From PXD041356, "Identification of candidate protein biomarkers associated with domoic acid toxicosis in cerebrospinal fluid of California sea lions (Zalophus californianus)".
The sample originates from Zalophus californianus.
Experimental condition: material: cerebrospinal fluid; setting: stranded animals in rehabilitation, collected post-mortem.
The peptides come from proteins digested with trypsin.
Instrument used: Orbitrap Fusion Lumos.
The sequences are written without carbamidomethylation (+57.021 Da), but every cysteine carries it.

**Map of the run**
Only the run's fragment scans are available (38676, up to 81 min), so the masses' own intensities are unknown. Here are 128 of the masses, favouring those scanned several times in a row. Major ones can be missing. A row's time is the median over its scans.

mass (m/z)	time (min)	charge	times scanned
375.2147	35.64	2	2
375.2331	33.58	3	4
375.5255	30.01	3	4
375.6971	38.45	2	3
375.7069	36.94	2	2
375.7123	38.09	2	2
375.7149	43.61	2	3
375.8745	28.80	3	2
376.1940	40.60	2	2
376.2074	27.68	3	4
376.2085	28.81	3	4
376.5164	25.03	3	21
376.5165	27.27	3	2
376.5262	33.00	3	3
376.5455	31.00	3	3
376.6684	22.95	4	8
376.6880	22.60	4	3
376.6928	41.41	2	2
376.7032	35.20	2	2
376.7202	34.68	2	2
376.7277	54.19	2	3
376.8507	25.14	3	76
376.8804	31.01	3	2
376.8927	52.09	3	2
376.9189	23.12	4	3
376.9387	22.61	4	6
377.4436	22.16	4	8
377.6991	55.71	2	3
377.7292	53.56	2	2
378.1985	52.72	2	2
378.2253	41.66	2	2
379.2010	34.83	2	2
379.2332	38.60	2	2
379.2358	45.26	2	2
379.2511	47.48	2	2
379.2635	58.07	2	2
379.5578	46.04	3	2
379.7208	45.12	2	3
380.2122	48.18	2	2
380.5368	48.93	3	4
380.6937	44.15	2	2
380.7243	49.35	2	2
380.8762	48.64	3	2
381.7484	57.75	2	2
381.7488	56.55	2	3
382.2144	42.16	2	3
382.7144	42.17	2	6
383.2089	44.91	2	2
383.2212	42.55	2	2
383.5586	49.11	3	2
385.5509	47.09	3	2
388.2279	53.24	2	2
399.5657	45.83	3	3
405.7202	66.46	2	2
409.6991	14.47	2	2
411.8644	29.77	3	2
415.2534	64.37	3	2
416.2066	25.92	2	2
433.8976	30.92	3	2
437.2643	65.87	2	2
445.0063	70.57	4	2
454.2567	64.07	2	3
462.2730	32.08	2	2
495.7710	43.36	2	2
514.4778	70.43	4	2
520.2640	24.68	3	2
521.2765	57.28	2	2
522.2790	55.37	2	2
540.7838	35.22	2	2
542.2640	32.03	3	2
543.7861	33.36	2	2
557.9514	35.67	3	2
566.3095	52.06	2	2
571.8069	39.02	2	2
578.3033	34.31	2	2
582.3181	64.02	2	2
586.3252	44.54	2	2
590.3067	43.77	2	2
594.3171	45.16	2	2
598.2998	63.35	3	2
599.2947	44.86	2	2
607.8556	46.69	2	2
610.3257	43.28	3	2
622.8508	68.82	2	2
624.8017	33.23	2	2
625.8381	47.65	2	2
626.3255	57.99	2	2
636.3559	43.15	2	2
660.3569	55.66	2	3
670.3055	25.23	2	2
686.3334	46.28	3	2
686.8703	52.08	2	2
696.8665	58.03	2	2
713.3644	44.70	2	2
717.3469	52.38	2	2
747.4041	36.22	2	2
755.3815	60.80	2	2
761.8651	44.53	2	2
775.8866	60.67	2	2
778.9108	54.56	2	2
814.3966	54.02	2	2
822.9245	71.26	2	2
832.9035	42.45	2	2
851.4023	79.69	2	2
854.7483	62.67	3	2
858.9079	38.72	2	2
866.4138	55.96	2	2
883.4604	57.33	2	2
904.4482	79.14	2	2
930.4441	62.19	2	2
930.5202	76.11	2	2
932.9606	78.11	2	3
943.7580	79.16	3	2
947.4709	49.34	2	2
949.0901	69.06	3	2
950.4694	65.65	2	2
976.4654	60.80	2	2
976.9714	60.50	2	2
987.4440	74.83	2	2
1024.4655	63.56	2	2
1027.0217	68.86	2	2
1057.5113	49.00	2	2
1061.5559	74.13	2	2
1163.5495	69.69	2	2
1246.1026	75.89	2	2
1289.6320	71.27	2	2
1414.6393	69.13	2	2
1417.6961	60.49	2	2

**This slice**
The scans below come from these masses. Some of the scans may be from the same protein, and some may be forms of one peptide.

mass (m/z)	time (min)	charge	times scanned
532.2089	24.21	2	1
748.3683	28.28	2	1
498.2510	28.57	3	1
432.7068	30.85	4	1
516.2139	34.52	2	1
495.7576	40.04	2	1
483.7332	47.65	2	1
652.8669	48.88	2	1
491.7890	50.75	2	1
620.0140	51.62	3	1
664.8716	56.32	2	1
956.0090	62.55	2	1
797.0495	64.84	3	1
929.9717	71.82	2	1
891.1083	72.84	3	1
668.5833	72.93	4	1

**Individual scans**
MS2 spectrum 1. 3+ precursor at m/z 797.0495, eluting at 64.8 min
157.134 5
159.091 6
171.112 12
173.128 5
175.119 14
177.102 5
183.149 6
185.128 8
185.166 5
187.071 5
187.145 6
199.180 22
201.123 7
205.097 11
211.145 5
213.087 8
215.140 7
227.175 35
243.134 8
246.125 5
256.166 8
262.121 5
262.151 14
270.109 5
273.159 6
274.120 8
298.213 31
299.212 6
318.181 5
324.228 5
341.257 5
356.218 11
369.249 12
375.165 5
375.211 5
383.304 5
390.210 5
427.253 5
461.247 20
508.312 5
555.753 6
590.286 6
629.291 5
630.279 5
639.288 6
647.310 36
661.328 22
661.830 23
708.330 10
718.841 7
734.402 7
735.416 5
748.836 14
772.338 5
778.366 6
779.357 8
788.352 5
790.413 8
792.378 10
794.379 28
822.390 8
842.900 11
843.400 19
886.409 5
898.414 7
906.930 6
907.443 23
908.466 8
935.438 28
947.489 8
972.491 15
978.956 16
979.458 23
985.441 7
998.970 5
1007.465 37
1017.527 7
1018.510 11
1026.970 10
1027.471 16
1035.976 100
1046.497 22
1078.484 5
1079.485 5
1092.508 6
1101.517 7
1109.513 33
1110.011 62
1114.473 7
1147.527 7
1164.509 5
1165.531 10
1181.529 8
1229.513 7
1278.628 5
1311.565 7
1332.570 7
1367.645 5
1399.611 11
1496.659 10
Peak identities: y1 +R at 175.12; y4 +SAG at 390.21; y5 +A at 461.25; y6 +E at 590.29; y7 +G at 647.31; y8 +F at 794.38; y12^2 at 661.33; y13^2 +D at 718.84; y14^2 +F at 792.38; y15^2 +T at 842.90; y16^2 +Q at 906.93; y17^2 +G at 935.44; y18^2 +S at 978.96; y19^2 +G at 1007.47; y20^2 +G at 1035.98; y21^2 +F at 1109.51; b2 +GL at 171.11; b3 +F at 318.18; y7-NH3 at 630.28; y16-NH3^2 at 898.41; y20-H2O^2 at 1026.97; y20-NH3^2 at 1027.47; b9-NH3 at 788.35; internal-FG-CO at 177.10; internal-GE at 187.07; internal-FG at 205.10; internal-EL-CO at 215.14; internal-EL at 243.13; y12^2 iso1 at 661.83; y15^2 iso1 at 843.40; y18^2 iso1 at 979.46; y21^2 iso1 at 1110.01
Peptide call: GLFGGSGQTFDREELFGEASAGR picked at isotope +1
Assignment confidence: high
Protein: Syntaxin-binding protein 5-like (STXBP5L, A0A6J2CDT6)

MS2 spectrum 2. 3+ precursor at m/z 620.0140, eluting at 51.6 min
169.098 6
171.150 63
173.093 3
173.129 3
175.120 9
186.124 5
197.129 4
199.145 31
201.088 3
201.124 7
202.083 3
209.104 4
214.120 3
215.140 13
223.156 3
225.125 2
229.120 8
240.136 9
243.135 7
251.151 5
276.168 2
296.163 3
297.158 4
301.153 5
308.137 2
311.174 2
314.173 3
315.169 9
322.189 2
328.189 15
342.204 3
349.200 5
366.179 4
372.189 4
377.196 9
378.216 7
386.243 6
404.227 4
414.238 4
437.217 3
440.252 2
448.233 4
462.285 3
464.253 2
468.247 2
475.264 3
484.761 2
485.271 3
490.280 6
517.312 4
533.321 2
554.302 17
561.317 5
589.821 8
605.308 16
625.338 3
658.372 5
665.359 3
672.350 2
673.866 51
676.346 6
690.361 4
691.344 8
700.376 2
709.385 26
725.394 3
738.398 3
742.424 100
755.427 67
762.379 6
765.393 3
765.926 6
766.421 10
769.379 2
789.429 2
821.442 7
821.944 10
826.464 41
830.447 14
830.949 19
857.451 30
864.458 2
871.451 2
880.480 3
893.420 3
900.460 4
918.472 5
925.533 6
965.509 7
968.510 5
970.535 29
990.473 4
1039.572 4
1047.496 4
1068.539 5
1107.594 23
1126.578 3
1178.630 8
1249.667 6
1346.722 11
Peak identities: y1 +R at 175.12; y2 +T at 276.17; y3 +Q at 404.23; y4 +L at 517.31; y6 +PQ at 742.42; y7 +D at 857.45; y8 +L at 970.54; y9 +H at 1107.59; y9^2 at 554.30; y10 +A at 1178.63; y10^2 at 589.82; y11 +A at 1249.67; y11^2 at 625.34; y12 +P at 1346.72; y12^2 at 673.87; y13^2 +A at 709.39; y14^2 +I at 765.93; y15^2 +E at 830.45; b2 +VV at 199.15; b3 +E at 328.19; y6-NH3 at 725.39; y13-H2O^2 at 700.38; y15-H2O^2 at 821.44; a2 at 171.15; internal-AP at 169.10; internal-VE-CO at 201.12; internal-AH at 209.10; internal-EI-CO at 215.14; internal-HL-CO at 223.16; internal-EI-H2O at 225.13; internal-VE at 229.12; internal-APA at 240.14; internal-EI at 243.14; internal-HL at 251.15; internal-APAA at 311.17; internal-AHL at 322.19; internal-VEI at 342.20; internal-HLD at 366.18; internal-PAAH at 377.20; internal-AHLD at 437.22; internal-PAAHL at 490.28; internal-PAAHLD at 605.31; y14^2 iso1 at 766.42; y15-H2O^2 iso1 at 821.94; y15^2 iso1 at 830.95
Peptide call: VVEIAPAAHLDPQLQTR
Assignment confidence: high
Protein: Pyruvate carboxylase (PC, A0A6J2BZN5)
Probable second peptide in the scan: AELEEQLGPMASETQAR, 3+, precursor 620.63. Ions: b2 at 201.09; b3 at 314.17; y4 at 475.26; y6 at 691.34; y7 at 762.38; y8 at 893.42; y9 at 990.47; y10 at 1047.50

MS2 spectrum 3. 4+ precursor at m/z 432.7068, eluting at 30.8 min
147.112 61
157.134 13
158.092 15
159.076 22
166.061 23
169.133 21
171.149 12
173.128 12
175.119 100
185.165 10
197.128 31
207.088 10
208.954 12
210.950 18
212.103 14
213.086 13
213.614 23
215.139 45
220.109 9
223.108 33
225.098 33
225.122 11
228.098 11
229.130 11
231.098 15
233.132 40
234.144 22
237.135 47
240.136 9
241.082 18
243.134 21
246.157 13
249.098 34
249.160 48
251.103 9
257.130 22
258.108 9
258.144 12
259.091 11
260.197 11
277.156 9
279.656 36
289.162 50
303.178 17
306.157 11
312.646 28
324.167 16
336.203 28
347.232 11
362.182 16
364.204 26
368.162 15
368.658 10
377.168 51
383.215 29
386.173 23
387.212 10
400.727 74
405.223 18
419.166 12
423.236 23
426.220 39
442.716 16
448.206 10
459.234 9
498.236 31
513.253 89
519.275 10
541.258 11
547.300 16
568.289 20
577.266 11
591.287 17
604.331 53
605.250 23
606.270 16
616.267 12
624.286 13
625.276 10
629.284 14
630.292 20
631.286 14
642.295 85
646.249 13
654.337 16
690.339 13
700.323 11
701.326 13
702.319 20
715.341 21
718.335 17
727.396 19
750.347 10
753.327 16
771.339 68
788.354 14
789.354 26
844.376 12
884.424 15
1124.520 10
Peak identities: y1 +R at 175.12; y2 +N at 289.16; y3 +H at 426.22; y3^2 at 213.61; y4 +S at 513.25; y4^2 at 257.13; y5 +E at 642.30; y6 +E at 771.34; y6^2 at 386.17; y7 +L at 884.42; y7^2 at 442.72; b3 +VVH at 336.20; b4 +S at 423.24; b6 +YE at 715.34; b7 +E at 844.38; y1-NH3 at 158.09; y5-H2O at 624.29; y5-NH3 at 625.28; y5-H2O^2 at 312.65; y6-H2O at 753.33; y6-H2O^2 at 377.17; y8-H2O^2 at 498.24; b4-H2O at 405.22; b5-H2O at 568.29; a2 at 171.15; internal-VHS-H2O at 306.16; internal-VHS at 324.17
Peptide call: VVHSYEELEESHNR
Assignment confidence: fairly high
Protein: Pyruvate carboxylase (PC, A0A6J2BZN5)

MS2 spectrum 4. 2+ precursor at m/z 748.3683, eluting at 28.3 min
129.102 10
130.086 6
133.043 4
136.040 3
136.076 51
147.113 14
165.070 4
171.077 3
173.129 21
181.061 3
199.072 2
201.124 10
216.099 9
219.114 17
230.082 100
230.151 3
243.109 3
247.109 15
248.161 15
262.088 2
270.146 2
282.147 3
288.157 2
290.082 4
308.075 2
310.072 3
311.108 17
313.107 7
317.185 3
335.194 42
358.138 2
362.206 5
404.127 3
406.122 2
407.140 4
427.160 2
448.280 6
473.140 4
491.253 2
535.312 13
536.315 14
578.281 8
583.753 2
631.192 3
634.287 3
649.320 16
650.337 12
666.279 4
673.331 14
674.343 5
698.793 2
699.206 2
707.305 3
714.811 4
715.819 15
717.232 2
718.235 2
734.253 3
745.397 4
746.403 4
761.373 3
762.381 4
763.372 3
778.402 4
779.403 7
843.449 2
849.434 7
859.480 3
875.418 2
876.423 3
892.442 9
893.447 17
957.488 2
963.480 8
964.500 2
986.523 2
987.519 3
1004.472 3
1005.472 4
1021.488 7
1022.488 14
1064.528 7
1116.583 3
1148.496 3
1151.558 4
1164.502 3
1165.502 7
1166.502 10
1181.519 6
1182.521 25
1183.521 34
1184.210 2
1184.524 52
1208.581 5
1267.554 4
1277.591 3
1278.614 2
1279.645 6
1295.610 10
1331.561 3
Peak identities: y1 +K at 147.11; y2 +T at 248.16; y4 +GG at 362.21; y5 +E at 491.25; y6 +S at 578.28; y7 +A at 649.32; y9 +TV at 849.43; y10 +N at 963.48; y11 +T at 1064.53; y12 +S at 1151.56; y13 +G at 1208.58; y14 +S at 1295.61; b2 +SL at 201.12; b3 +S at 288.16; y1-H2O at 129.10; y1-NH3 at 130.09; y2-H2O at 230.15; b3-H2O at 270.15; a2 at 173.13
Peptide call: SLSGSTNTVASEGGTK
Assignment confidence: high
Protein: Syntaxin-binding protein 5-like (STXBP5L, A0A6J2CDT6)

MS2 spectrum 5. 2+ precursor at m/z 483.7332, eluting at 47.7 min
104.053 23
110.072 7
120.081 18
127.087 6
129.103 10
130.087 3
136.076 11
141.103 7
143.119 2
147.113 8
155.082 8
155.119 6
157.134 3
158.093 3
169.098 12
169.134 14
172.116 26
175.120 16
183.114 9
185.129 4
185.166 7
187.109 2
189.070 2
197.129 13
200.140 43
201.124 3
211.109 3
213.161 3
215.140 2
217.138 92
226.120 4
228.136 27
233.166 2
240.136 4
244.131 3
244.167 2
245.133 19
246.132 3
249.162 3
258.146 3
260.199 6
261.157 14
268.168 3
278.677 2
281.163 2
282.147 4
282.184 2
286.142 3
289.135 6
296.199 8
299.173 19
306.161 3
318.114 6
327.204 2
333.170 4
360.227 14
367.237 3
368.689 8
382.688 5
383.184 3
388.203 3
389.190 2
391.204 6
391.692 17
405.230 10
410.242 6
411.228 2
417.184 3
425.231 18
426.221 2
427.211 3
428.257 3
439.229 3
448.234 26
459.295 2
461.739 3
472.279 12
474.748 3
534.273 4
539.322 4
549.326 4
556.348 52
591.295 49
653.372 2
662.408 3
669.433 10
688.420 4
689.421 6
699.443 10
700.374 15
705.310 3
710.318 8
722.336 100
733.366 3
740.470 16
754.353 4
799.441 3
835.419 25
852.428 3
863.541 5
Peak identities: y1 +R at 175.12; y2 +M at 306.16; y3 +V at 405.23; y4 +E at 534.27; y5 +G at 591.30; y6 +M at 722.34; y7 +L at 835.42; b2 +ML at 245.13; y1-NH3 at 158.09; y2-NH3 at 289.14; y3-NH3 at 388.20; y6-NH3 at 705.31; a2 at 217.14; internal-GEV at 286.14; internal-MGE at 318.11; internal-MGEV at 417.18; Imm-M at 104.05
Peptide call: MLMGEVMR
Assignment confidence: high
Protein: V-type proton ATPase subunit D (ATP6V1D, A0A6J2B831)
Probable second peptide in the scan: NLAIPVVNK, 2+, precursor 484.30. Ions: y1 at 147.11; b2 at 228.14; y2 at 261.16; b3 at 299.17; y3 at 360.23; y4 at 459.30; y5 at 556.35; y6 at 669.43; y7 at 740.47

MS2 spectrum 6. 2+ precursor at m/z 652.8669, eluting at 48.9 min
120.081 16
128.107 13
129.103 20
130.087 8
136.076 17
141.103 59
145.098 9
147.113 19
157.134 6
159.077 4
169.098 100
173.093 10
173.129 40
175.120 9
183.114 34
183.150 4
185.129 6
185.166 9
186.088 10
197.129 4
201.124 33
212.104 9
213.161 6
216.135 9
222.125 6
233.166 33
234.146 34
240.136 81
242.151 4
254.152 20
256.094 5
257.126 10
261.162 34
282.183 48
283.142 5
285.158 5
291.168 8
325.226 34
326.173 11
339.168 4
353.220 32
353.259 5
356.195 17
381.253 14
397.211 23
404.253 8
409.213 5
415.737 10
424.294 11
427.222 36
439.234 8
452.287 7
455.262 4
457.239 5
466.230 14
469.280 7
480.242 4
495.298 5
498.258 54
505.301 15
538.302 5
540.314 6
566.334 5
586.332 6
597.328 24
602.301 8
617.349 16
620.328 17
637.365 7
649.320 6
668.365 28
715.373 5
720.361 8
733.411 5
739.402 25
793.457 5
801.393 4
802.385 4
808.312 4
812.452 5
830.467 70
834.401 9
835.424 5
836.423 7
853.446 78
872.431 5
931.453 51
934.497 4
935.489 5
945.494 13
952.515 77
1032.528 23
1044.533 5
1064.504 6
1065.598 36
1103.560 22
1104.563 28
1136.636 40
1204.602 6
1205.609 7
Peak identities: y1 +K at 147.11; y2 +S at 234.15; y3 +Y at 397.21; y4 +T at 498.26; y5 +V at 597.33; y6 +A at 668.37; y7 +A at 739.40; y8 +N at 853.45; y8^2 at 427.22; y9 +V at 952.52; y10 +L at 1065.60; y11 +A at 1136.64; y12^2 +P at 617.35; b2 +AP at 169.10; b3 +A at 240.14; b4 +L at 353.22; b5 +V at 452.29; b6 +N at 566.33; b7 +A at 637.37; y1-H2O at 129.10; y1-NH3 at 130.09; y2-H2O at 216.14; y6-NH3^2 at 326.17; y8-NH3 at 836.42; y9-H2O at 934.50; y9-NH3 at 935.49; b3-H2O at 222.13; a2 at 141.10; a4 at 325.23; a5 at 424.29; internal-AL-CO at 157.13; internal-VT-CO at 173.13; internal-VT-H2O at 183.11; internal-AL at 185.13; internal-LV-CO at 185.17; internal-NA at 186.09; internal-VT at 201.12; internal-LV at 213.16; internal-AAV at 242.15; internal-NAA at 257.13; internal-PAL at 282.18; internal-VNA at 285.16; internal-VNAA at 356.20; internal-PALV at 381.25; internal-PALVN at 495.30; Imm-Y at 136.08
Peptide call: APALVNAAVTYSK
Assignment confidence: high
Protein: ATP synthase F(0) complex subunit g, mitochondrial (ATP5MG, A0A6J2C417)

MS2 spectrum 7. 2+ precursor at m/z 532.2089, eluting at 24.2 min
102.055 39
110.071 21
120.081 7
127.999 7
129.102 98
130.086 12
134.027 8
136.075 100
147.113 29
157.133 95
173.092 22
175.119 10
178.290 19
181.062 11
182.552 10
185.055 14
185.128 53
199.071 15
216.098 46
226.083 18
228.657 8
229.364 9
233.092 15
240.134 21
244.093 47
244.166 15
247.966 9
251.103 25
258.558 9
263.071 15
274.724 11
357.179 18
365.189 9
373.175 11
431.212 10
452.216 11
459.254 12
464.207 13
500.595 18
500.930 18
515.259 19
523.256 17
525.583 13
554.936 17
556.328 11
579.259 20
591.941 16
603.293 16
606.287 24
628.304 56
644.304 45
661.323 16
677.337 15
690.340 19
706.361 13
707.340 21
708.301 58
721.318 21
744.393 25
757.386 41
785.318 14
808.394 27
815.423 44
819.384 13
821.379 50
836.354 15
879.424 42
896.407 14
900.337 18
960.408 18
Peak identities: y1 +K at 147.11; y3 +AM[Oxidation] at 365.19; y4 +S at 452.22; y5 +A at 523.26; y7 +DM[Oxidation] at 785.32; y8 +D at 900.34; y1-H2O at 129.10; y1-NH3 at 130.09; y5-CH4SO at 459.25; y6-CH4SO at 606.29; y7-CH4SO at 721.32; a2 at 251.10; Imm-Y at 136.08
Peptide call: YDDM[Oxidation]ASAM[Oxidation]K
Assignment confidence: fairly high
Protein: 14-3-3 protein eta (YWHAH, A0A6J2BRT5)

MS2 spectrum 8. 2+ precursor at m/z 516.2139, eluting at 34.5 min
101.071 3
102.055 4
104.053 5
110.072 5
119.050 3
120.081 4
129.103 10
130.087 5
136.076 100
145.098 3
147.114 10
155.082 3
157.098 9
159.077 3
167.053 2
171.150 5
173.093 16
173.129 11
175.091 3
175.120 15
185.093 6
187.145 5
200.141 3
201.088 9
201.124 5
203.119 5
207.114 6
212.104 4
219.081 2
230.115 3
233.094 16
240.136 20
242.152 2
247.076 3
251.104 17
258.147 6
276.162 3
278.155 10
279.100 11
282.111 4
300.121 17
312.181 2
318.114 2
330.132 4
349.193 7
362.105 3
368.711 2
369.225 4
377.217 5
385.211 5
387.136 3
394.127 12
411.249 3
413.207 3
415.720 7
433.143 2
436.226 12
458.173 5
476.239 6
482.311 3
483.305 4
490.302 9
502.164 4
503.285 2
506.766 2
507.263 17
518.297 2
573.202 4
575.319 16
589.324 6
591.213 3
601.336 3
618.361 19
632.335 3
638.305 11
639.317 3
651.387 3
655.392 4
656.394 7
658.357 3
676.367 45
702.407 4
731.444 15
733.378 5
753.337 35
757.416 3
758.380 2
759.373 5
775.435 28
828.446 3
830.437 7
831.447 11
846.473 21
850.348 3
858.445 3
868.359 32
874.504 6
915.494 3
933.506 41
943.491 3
Compared with scan 7, the neutral mass is about 31.99 Da lighter. The peaks in common include scan 7's y1. Moved by the same mass: that scan's y7 to 753.34, y8 to 868.36.
Peak identities: y1 +K at 147.11; y2 +M at 278.16; y3 +A at 349.19; y4 +S at 436.23; y5 +A at 507.26; y6 +M at 638.31; y7 +D at 753.34; y8 +D at 868.36; b2 +YD at 279.10; b3 +D at 394.13; y1-H2O at 129.10; y1-NH3 at 130.09; y8-H2O at 850.35; a2 at 251.10; internal-ASA-H2O at 212.10; internal-ASA at 230.12; internal-DMA at 318.11; internal-DDM at 362.11; internal-DDMA at 433.14; Imm-M at 104.05; Imm-Y at 136.08
Peptide call: YDDMASAMK
Assignment confidence: high
Protein: 14-3-3 protein eta (YWHAH, A0A6J2BRT5)
Probable second peptide in the scan: GTVVTGTLER, 2+, precursor 516.79. Ions: b2 at 159.08; y1 at 175.12; b3 at 258.15; y4 at 518.30; y5 at 575.32; y6 at 676.37; y7 at 775.44; y8 at 874.50

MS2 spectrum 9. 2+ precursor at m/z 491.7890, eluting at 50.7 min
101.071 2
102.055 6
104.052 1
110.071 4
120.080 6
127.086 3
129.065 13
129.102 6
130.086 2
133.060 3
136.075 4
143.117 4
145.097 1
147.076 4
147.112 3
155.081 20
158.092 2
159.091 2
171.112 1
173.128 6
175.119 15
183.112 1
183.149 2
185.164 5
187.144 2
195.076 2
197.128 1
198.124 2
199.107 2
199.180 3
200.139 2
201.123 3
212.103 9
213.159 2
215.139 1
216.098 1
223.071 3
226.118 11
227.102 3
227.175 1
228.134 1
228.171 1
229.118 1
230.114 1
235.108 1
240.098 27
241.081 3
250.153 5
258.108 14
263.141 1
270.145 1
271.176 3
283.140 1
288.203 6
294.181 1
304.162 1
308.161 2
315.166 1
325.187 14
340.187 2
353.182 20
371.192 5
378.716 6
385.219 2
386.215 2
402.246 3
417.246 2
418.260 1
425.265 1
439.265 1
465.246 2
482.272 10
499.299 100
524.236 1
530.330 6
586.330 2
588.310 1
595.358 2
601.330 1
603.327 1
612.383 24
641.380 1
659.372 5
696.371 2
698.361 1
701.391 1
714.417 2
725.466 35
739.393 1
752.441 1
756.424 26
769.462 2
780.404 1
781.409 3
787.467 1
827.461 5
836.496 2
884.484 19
Peak identities: y1 +R at 175.12; y2 +L at 288.20; y3 +N at 402.25; y4 +P at 499.30; y4^2 at 250.15; y5 +L at 612.38; y6 +L at 725.47; b2 +EQ at 258.11; b3 +L at 371.19; y1-NH3 at 158.09; y2-NH3 at 271.18; y3-NH3 at 385.22; y4-NH3 at 482.27; y5-NH3 at 595.36; y7-NH3 at 836.50; b2-H2O at 240.10; b2-NH3 at 241.08; b3-H2O at 353.18; a1 at 102.06; a2 at 230.11; internal-LL-CO at 199.18; internal-NL-CO at 200.14; internal-PN at 212.10; internal-LL at 227.18; internal-NL at 228.13; internal-LPN at 325.19; Imm-Q at 101.07
Peptide call: EQLLPNLR
Assignment confidence: high
Protein: Pterin-4-alpha-carbinolamine dehydratase (PCBD1, A0A6J2D8H0)

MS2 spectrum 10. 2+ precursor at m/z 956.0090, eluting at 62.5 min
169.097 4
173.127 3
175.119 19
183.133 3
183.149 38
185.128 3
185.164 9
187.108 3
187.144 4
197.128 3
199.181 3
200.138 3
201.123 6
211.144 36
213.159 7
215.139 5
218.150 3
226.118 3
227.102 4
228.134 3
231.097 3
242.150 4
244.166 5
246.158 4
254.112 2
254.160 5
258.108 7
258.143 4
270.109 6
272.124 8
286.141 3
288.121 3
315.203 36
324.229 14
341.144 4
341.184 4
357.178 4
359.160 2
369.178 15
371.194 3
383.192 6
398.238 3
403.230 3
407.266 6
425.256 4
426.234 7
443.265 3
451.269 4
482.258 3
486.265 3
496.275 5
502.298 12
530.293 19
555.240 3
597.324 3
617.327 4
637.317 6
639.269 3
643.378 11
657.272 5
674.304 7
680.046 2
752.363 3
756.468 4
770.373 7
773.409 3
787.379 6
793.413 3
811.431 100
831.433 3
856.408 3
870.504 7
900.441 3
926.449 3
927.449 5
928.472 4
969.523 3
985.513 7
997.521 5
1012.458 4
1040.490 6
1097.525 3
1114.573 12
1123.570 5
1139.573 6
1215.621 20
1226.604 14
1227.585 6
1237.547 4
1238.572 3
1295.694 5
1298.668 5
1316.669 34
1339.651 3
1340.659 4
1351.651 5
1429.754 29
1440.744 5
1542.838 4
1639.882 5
Peak identities: y2 +AK at 218.15; y3 +P at 315.20; y4 +Q at 443.27; y5 +S at 530.29; y6 +I at 643.38; y7 +I at 756.47; y8 +N at 870.50; y10 +ED at 1114.57; y11 +T at 1215.62; y12 +T at 1316.67; y13 +L at 1429.75; y14 +I at 1542.84; y15 +P at 1639.88; b3 +GDV at 272.12; b4 +P at 369.18; b5 +I at 482.26; y2-H2O at 200.14; y2-NH3 at 201.12; y4-NH3 at 426.23; y12-H2O at 1298.67; b3-H2O at 254.11; a4 at 341.18; internal-PA at 169.10; internal-PI-CO at 183.15; internal-LT-CO at 187.14; internal-VP at 197.13; internal-PI at 211.14; internal-LT at 215.14; internal-QP at 226.12; internal-NI at 228.13; internal-TE at 231.10; internal-PIL at 324.23
Peptide call: GDVPILTTEDNIISQPAK
Assignment confidence: high
Protein: Metaxin (MTX3, A0A6J2E6Q3)
Probable second peptide in the scan: VLAGETLSVNDPPDVLDR, 2+, precursor 955.50. Ions: y1 at 175.12; b2 at 213.16; y3 at 403.23; y4 at 502.30; y5 at 617.33; y7 at 811.43; y10 at 1139.57; y11 at 1226.60

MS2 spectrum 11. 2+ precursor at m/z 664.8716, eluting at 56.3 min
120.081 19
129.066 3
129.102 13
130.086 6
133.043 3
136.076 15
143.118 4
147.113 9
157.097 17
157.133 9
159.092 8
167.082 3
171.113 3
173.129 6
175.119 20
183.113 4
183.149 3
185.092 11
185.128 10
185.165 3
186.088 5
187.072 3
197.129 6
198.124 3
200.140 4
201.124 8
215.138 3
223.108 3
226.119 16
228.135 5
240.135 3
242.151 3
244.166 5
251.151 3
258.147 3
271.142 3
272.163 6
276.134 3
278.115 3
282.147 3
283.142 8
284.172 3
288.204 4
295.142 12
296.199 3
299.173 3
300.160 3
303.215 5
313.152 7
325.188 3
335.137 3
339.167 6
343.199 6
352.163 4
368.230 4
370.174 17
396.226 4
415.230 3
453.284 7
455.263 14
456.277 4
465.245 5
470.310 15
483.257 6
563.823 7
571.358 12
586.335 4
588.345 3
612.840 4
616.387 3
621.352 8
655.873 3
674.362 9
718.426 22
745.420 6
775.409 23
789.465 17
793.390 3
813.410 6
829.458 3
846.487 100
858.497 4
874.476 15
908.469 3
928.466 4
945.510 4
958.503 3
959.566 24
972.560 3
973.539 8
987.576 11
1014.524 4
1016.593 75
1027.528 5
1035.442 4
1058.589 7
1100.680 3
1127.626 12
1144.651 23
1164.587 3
Peak identities: y1 +R at 175.12; y4 +PVV at 470.31; y5 +T at 571.36; y6 +F at 718.43; y7 +A at 789.47; y8 +G at 846.49; y9 +L at 959.57; y10 +G at 1016.59; y11 +Q at 1144.65; y12^2 +P at 621.35; b2 +SP at 185.09; b3 +Q at 313.15; b4 +G at 370.17; b5 +L at 483.26; y4-NH3 at 453.28; y8-NH3 at 829.46; y8-NH3^2 at 415.23; y11-NH3 at 1127.63; y11-H2O^2 at 563.82; y12-NH3^2 at 612.84; b2-H2O at 167.08; b3-H2O at 295.14; b4-H2O at 352.16; b5-H2O at 465.25; a2 at 157.10; a5 at 455.26; parent-H2O^2 at 655.87; internal-GA at 129.07; internal-GL-CO at 143.12; internal-GL at 171.11; internal-QG at 186.09; internal-PV at 197.13; internal-PQ-CO at 198.12; internal-PQ at 226.12; internal-GLG at 228.14; internal-LGA at 242.15; internal-GAF at 276.13; internal-PQG at 283.14; internal-PVV at 296.20; internal-QGL at 299.17; internal-PQGL at 396.23; Imm-F at 120.08
Peptide call: SPQGLGAFTPVVR
Assignment confidence: high
Protein: Receptor-type tyrosine-protein phosphatase S (PTPRS, A0A6P9FKZ6)

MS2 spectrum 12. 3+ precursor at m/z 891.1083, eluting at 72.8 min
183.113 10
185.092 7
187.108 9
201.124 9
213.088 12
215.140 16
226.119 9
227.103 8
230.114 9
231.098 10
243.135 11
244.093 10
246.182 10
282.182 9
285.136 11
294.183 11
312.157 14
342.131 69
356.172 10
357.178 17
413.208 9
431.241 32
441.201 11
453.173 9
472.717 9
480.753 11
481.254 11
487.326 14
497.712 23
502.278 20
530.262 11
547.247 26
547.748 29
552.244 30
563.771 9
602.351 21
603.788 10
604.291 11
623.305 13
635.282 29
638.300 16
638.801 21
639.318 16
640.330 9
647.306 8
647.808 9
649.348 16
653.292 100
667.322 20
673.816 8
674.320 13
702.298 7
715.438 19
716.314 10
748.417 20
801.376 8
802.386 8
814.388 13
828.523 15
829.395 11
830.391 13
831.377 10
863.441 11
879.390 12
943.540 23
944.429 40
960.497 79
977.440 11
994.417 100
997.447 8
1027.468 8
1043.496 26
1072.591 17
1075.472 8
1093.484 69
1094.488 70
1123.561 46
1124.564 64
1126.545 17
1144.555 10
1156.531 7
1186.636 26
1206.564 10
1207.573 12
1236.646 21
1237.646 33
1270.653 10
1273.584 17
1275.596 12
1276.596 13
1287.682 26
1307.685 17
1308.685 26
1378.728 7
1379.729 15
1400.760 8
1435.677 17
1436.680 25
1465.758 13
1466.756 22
Peak identities: y2 +FK at 294.18; y3 +H at 431.24; y4 +A at 502.28; y5 +F at 649.35; y6 +V at 748.42; y7 +D at 863.44; y8 +P at 960.50; y8^2 at 480.75; y9 +Y at 1123.56; y10 +I at 1236.65; y11 +A at 1307.69; y12 +A at 1378.73; y13 +S at 1465.76; b4 at 453.17; b5 +V at 552.24; b6 +T at 653.29; b8 +PE at 879.39; b9 +D at 994.42; b9^2 at 497.71; b10 +V at 1093.48; b10^2 at 547.25; b11 +L at 1206.56; b11^2 at 603.79; b12^2 +S at 647.31; b14 +AA at 1435.68; b6-H2O at 635.28; b10-H2O at 1075.47; b12-H2O at 1275.60; b12-H2O^2 at 638.30; b13-H2O^2 at 673.82; internal-VT-H2O at 183.11; internal-PD-CO at 185.09; internal-VT at 201.12; internal-PD at 213.09; internal-PE at 227.10; internal-SAA at 230.11; internal-HF at 285.14; internal-PDV at 312.16; internal-PED at 342.13; internal-FAH at 356.17; internal-PEDV at 441.20; internal-PDVFA at 530.26; internal-PDVFAH at 667.32; y8^2 iso1 at 481.25; b10^2 iso1 at 547.75; b11^2 iso1 at 604.29; b12-H2O^2 iso1 at 638.80; b12^2 iso1 at 647.81; b13-H2O^2 iso1 at 674.32; b10 iso1 at 1094.49; y9 iso1 at 1124.56; b11 iso1 at 1207.57; b12-H2O iso1 at 1276.60; y11 iso1 at 1308.69; b14 iso1 at 1436.68; y13 iso1 at 1466.76
Peptide call: HGEEVTPEDVLSAAIYPDVFAHFK
Assignment confidence: high
Protein: Pyruvate carboxylase (PC, A0A6J2BZN5)
Probable second peptide in the scan: LEDKDDLDVTELTNEDLLDQLVK, 3+, precursor 891.78. Ions: b2 at 243.14; y2 at 246.18; y4 at 487.33; y5 at 602.35; y6 at 715.44; b6 at 716.31; y7 at 828.52; b7 at 829.40; b8 at 944.43; b9 at 1043.50; y9 at 1072.59; y10 at 1186.64; b11 at 1273.58; y11 at 1287.68

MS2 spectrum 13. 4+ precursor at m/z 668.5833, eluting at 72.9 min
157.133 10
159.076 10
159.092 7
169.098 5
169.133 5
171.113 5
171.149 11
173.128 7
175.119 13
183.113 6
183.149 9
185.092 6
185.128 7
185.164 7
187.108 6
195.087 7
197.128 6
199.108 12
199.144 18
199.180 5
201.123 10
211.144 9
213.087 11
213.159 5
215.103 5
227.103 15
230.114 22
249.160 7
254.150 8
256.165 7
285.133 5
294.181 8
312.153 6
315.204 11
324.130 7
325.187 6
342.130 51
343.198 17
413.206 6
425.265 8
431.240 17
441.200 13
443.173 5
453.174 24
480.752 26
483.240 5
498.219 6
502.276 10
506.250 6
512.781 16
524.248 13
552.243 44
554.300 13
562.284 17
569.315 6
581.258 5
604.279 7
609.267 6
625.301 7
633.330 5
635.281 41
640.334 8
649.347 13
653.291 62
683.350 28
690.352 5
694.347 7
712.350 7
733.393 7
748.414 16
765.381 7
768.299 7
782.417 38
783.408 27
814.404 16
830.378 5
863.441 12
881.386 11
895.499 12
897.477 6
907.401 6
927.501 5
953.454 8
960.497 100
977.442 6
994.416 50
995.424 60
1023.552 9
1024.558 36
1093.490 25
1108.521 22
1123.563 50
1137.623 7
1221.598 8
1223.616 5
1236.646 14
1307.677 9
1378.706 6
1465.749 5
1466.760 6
The same neutral mass as scan 12, in a different charge state and at about the same time. Recurring here: scan 12's y7, y8, y8^2, y9, y10, y11, y12 and y13.
Peak identities: y2 +FK at 294.18; y3 +H at 431.24; y4 +A at 502.28; y5 +F at 649.35; y6 +V at 748.41; y7 +D at 863.44; y8 +P at 960.50; y8^2 at 480.75; y9 +Y at 1123.56; y9^2 at 562.28; y10 +I at 1236.65; y11 +A at 1307.68; y12 +A at 1378.71; y13 +S at 1465.75; y21^3 at 783.41; b2 +HG at 195.09; b3 +E at 324.13; b4 +E at 453.17; b5 +V at 552.24; b6 +T at 653.29; b9 +PED at 994.42; b10 +V at 1093.49; b6-H2O at 635.28; b18-H2O^2 at 953.45; a5 at 524.25; internal-AI-CO at 157.13; internal-SA at 159.08; internal-TP-CO at 171.11; internal-VT-CO at 173.13; internal-VT-H2O at 183.11; internal-PD-CO at 185.09; internal-AI at 185.13; internal-VL-CO at 185.16; internal-DV-CO at 187.11; internal-TP at 199.11; internal-VT at 201.12; internal-PD at 213.09; internal-VL at 213.16; internal-DV at 215.10; internal-PE at 227.10; internal-SAA at 230.11; internal-AAI at 256.17; internal-HF at 285.13; internal-PED at 342.13; internal-LSAA at 343.20; internal-PEDV at 441.20; b9 iso1 at 995.42; y13 iso1 at 1466.76
Peptide call: HGEEVTPEDVLSAAIYPDVFAHFK
Assignment confidence: high
Protein: Pyruvate carboxylase (PC, A0A6J2BZN5)

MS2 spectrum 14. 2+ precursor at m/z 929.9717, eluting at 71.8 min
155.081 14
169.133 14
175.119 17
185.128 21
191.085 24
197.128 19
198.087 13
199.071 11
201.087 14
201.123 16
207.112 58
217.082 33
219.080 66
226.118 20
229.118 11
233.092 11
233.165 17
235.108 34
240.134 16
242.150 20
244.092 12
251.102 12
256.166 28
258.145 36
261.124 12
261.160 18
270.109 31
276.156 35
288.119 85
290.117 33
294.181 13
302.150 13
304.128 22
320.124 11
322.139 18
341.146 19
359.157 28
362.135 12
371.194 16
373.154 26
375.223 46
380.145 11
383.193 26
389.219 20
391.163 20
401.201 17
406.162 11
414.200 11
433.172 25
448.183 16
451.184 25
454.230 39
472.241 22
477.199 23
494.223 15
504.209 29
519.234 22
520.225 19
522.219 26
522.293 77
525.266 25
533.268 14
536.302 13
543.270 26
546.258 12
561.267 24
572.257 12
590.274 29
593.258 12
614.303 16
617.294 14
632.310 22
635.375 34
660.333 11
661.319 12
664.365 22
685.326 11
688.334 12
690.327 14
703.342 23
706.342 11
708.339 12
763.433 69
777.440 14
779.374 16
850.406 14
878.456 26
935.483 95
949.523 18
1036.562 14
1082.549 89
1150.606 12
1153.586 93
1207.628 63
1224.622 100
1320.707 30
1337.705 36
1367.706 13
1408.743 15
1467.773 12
Peak identities: y2 +EK at 276.16; y3 +V at 375.22; y4 +F at 522.29; y5 +L at 635.38; y7 +GA at 763.43; y8 +D at 878.46; y9 +G at 935.48; y10 +F at 1082.55; y11 +A at 1153.59; y12 +A at 1224.62; y13 +L at 1337.71; y14 +A at 1408.74; b2 +AY at 235.11; b3 +S at 322.14; b4 +E at 451.18; b5 +A at 522.22; b7 +LA at 706.34; y2-H2O at 258.15; y10-NH3^2 at 533.27; b3-H2O at 304.13; b4-H2O at 433.17; b5-H2O at 504.21; b6-H2O at 617.29; b7-H2O at 688.33; a2 at 207.11; a5 at 494.22; internal-AL at 185.13; internal-SE-H2O at 199.07; internal-EA at 201.09; internal-VE-CO at 201.12; internal-SE at 217.08; internal-VE at 229.12; internal-YS-H2O at 233.09; internal-LF-CO at 233.17; internal-GAL at 242.15; internal-DGA at 244.09; internal-YS at 251.10; internal-ALA at 256.17; internal-LF at 261.16; internal-SEA-H2O at 270.11; internal-SEA at 288.12; internal-FGD at 320.12; internal-YSE-H2O at 362.14; internal-YSE at 380.15; internal-GALF at 389.22; internal-AFGD at 391.16; internal-SEAL at 401.20
Peptide call: AYSEALAAFGDGALFVEK
Assignment confidence: high
Protein: Pyruvate carboxylase (PC, A0A6J2BZN5)

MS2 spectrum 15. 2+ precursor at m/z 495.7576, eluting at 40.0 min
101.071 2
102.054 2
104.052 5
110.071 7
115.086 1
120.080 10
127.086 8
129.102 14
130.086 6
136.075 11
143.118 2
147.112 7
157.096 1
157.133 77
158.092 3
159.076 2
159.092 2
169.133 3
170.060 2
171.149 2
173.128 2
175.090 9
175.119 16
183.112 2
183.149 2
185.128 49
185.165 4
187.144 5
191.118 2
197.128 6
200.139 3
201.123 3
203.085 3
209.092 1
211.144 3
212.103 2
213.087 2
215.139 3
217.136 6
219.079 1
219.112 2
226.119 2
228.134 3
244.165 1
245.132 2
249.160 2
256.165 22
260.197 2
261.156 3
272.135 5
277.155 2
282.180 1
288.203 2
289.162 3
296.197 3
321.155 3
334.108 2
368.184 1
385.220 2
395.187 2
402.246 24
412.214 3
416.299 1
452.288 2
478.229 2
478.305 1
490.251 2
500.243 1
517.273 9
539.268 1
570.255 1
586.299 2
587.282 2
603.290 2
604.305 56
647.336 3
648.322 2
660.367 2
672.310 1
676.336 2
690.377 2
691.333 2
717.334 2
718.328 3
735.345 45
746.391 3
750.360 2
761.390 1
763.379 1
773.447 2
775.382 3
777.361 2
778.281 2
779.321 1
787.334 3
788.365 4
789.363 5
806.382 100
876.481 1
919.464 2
Peak identities: y1 +R at 175.12; y2 +N at 289.16; y3 +L at 402.25; y4 +D at 517.27; y5 +S at 604.31; y6 +M at 735.35; y7 +A at 806.38; y8 +L at 919.46; b2 +AL at 185.13; b3 +A at 256.17; y1-NH3 at 158.09; y2-NH3 at 272.14; y3-NH3 at 385.22; y4-NH3 at 500.24; y5-H2O at 586.30; y5-NH3 at 587.28; y6-H2O at 717.33; y7-H2O at 788.37; y7-NH3 at 789.36; a2 at 157.13; internal-AM-CO at 175.09; internal-LN-CO at 200.14; internal-AM at 203.09; internal-MS at 219.08; internal-LN at 228.13; internal-MSD at 334.11; Imm-M at 104.05
Peptide call: ALAMSDLNR
Assignment confidence: high
Protein: Pyruvate carboxylase (PC, A0A6J2BZN5)

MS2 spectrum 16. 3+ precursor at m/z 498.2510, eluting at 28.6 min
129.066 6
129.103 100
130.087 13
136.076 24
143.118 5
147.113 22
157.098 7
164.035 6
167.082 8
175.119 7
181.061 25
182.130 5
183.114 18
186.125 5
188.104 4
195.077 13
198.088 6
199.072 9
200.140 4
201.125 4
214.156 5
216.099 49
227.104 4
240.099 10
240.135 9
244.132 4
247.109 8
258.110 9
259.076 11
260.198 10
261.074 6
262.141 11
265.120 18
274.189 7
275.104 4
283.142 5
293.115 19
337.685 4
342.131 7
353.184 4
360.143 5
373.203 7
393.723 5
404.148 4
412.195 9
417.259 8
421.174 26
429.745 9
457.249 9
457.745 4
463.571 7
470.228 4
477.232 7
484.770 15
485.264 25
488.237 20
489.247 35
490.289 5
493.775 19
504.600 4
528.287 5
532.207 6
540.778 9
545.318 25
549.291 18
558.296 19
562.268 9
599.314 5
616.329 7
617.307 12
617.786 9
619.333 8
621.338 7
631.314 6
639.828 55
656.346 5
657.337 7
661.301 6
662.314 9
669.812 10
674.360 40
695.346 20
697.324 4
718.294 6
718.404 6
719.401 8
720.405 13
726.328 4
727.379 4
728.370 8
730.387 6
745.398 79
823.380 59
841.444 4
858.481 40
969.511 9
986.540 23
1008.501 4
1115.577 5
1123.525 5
Peak identities: no ion series assigned
Peptide call: no confident match

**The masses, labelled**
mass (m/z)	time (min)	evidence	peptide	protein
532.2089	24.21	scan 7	YDDM[Oxidation]ASAM[Oxidation]K	YWHAH
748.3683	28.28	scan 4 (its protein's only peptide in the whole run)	SLSGSTNTVASEGGTK	STXBP5L (rests on one peptide)
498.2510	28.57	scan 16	not assigned	-
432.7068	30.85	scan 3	VVHSYEELEESHNR	Pyruvate carboxylase (A0A6J2BZN5)
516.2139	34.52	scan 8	YDDMASAMK	YWHAH
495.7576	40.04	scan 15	ALAMSDLNR	Pyruvate carboxylase (A0A6J2BZN5)
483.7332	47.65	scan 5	MLMGEVMR	ATP6V1D
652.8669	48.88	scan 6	APALVNAAVTYSK	ATP5MG
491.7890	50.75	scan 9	EQLLPNLR	PCBD1
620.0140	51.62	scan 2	VVEIAPAAHLDPQLQTR	Pyruvate carboxylase (A0A6J2BZN5)
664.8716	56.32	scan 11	SPQGLGAFTPVVR	PTPRS
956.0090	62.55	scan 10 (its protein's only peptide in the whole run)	GDVPILTTEDNIISQPAK	MTX3 (rests on one peptide)
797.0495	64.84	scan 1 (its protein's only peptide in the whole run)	GLFGGSGQTFDREELFGEASAGR picked at isotope +1	STXBP5L (rests on one peptide)
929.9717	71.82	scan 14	AYSEALAAFGDGALFVEK	Pyruvate carboxylase (A0A6J2BZN5)
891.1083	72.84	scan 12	HGEEVTPEDVLSAAIYPDVFAHFK	Pyruvate carboxylase (A0A6J2BZN5)
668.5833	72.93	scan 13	HGEEVTPEDVLSAAIYPDVFAHFK	Pyruvate carboxylase (A0A6J2BZN5)

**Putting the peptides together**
- Scans 1 and 4: 2 peptides of Syntaxin-binding protein 5-like (STXBP5L, A0A6J2CDT6). These scans cover residues 594-609 and 1138-1160 of its 1239 residues.
- Scans 2, 3, 12, 13, 14 and 15: 5 peptides of Pyruvate carboxylase (PC, A0A6J2BZN5). These scans cover residues 218-249, 286-302, 1010-1033 and 1074-1082 of its 1190 residues.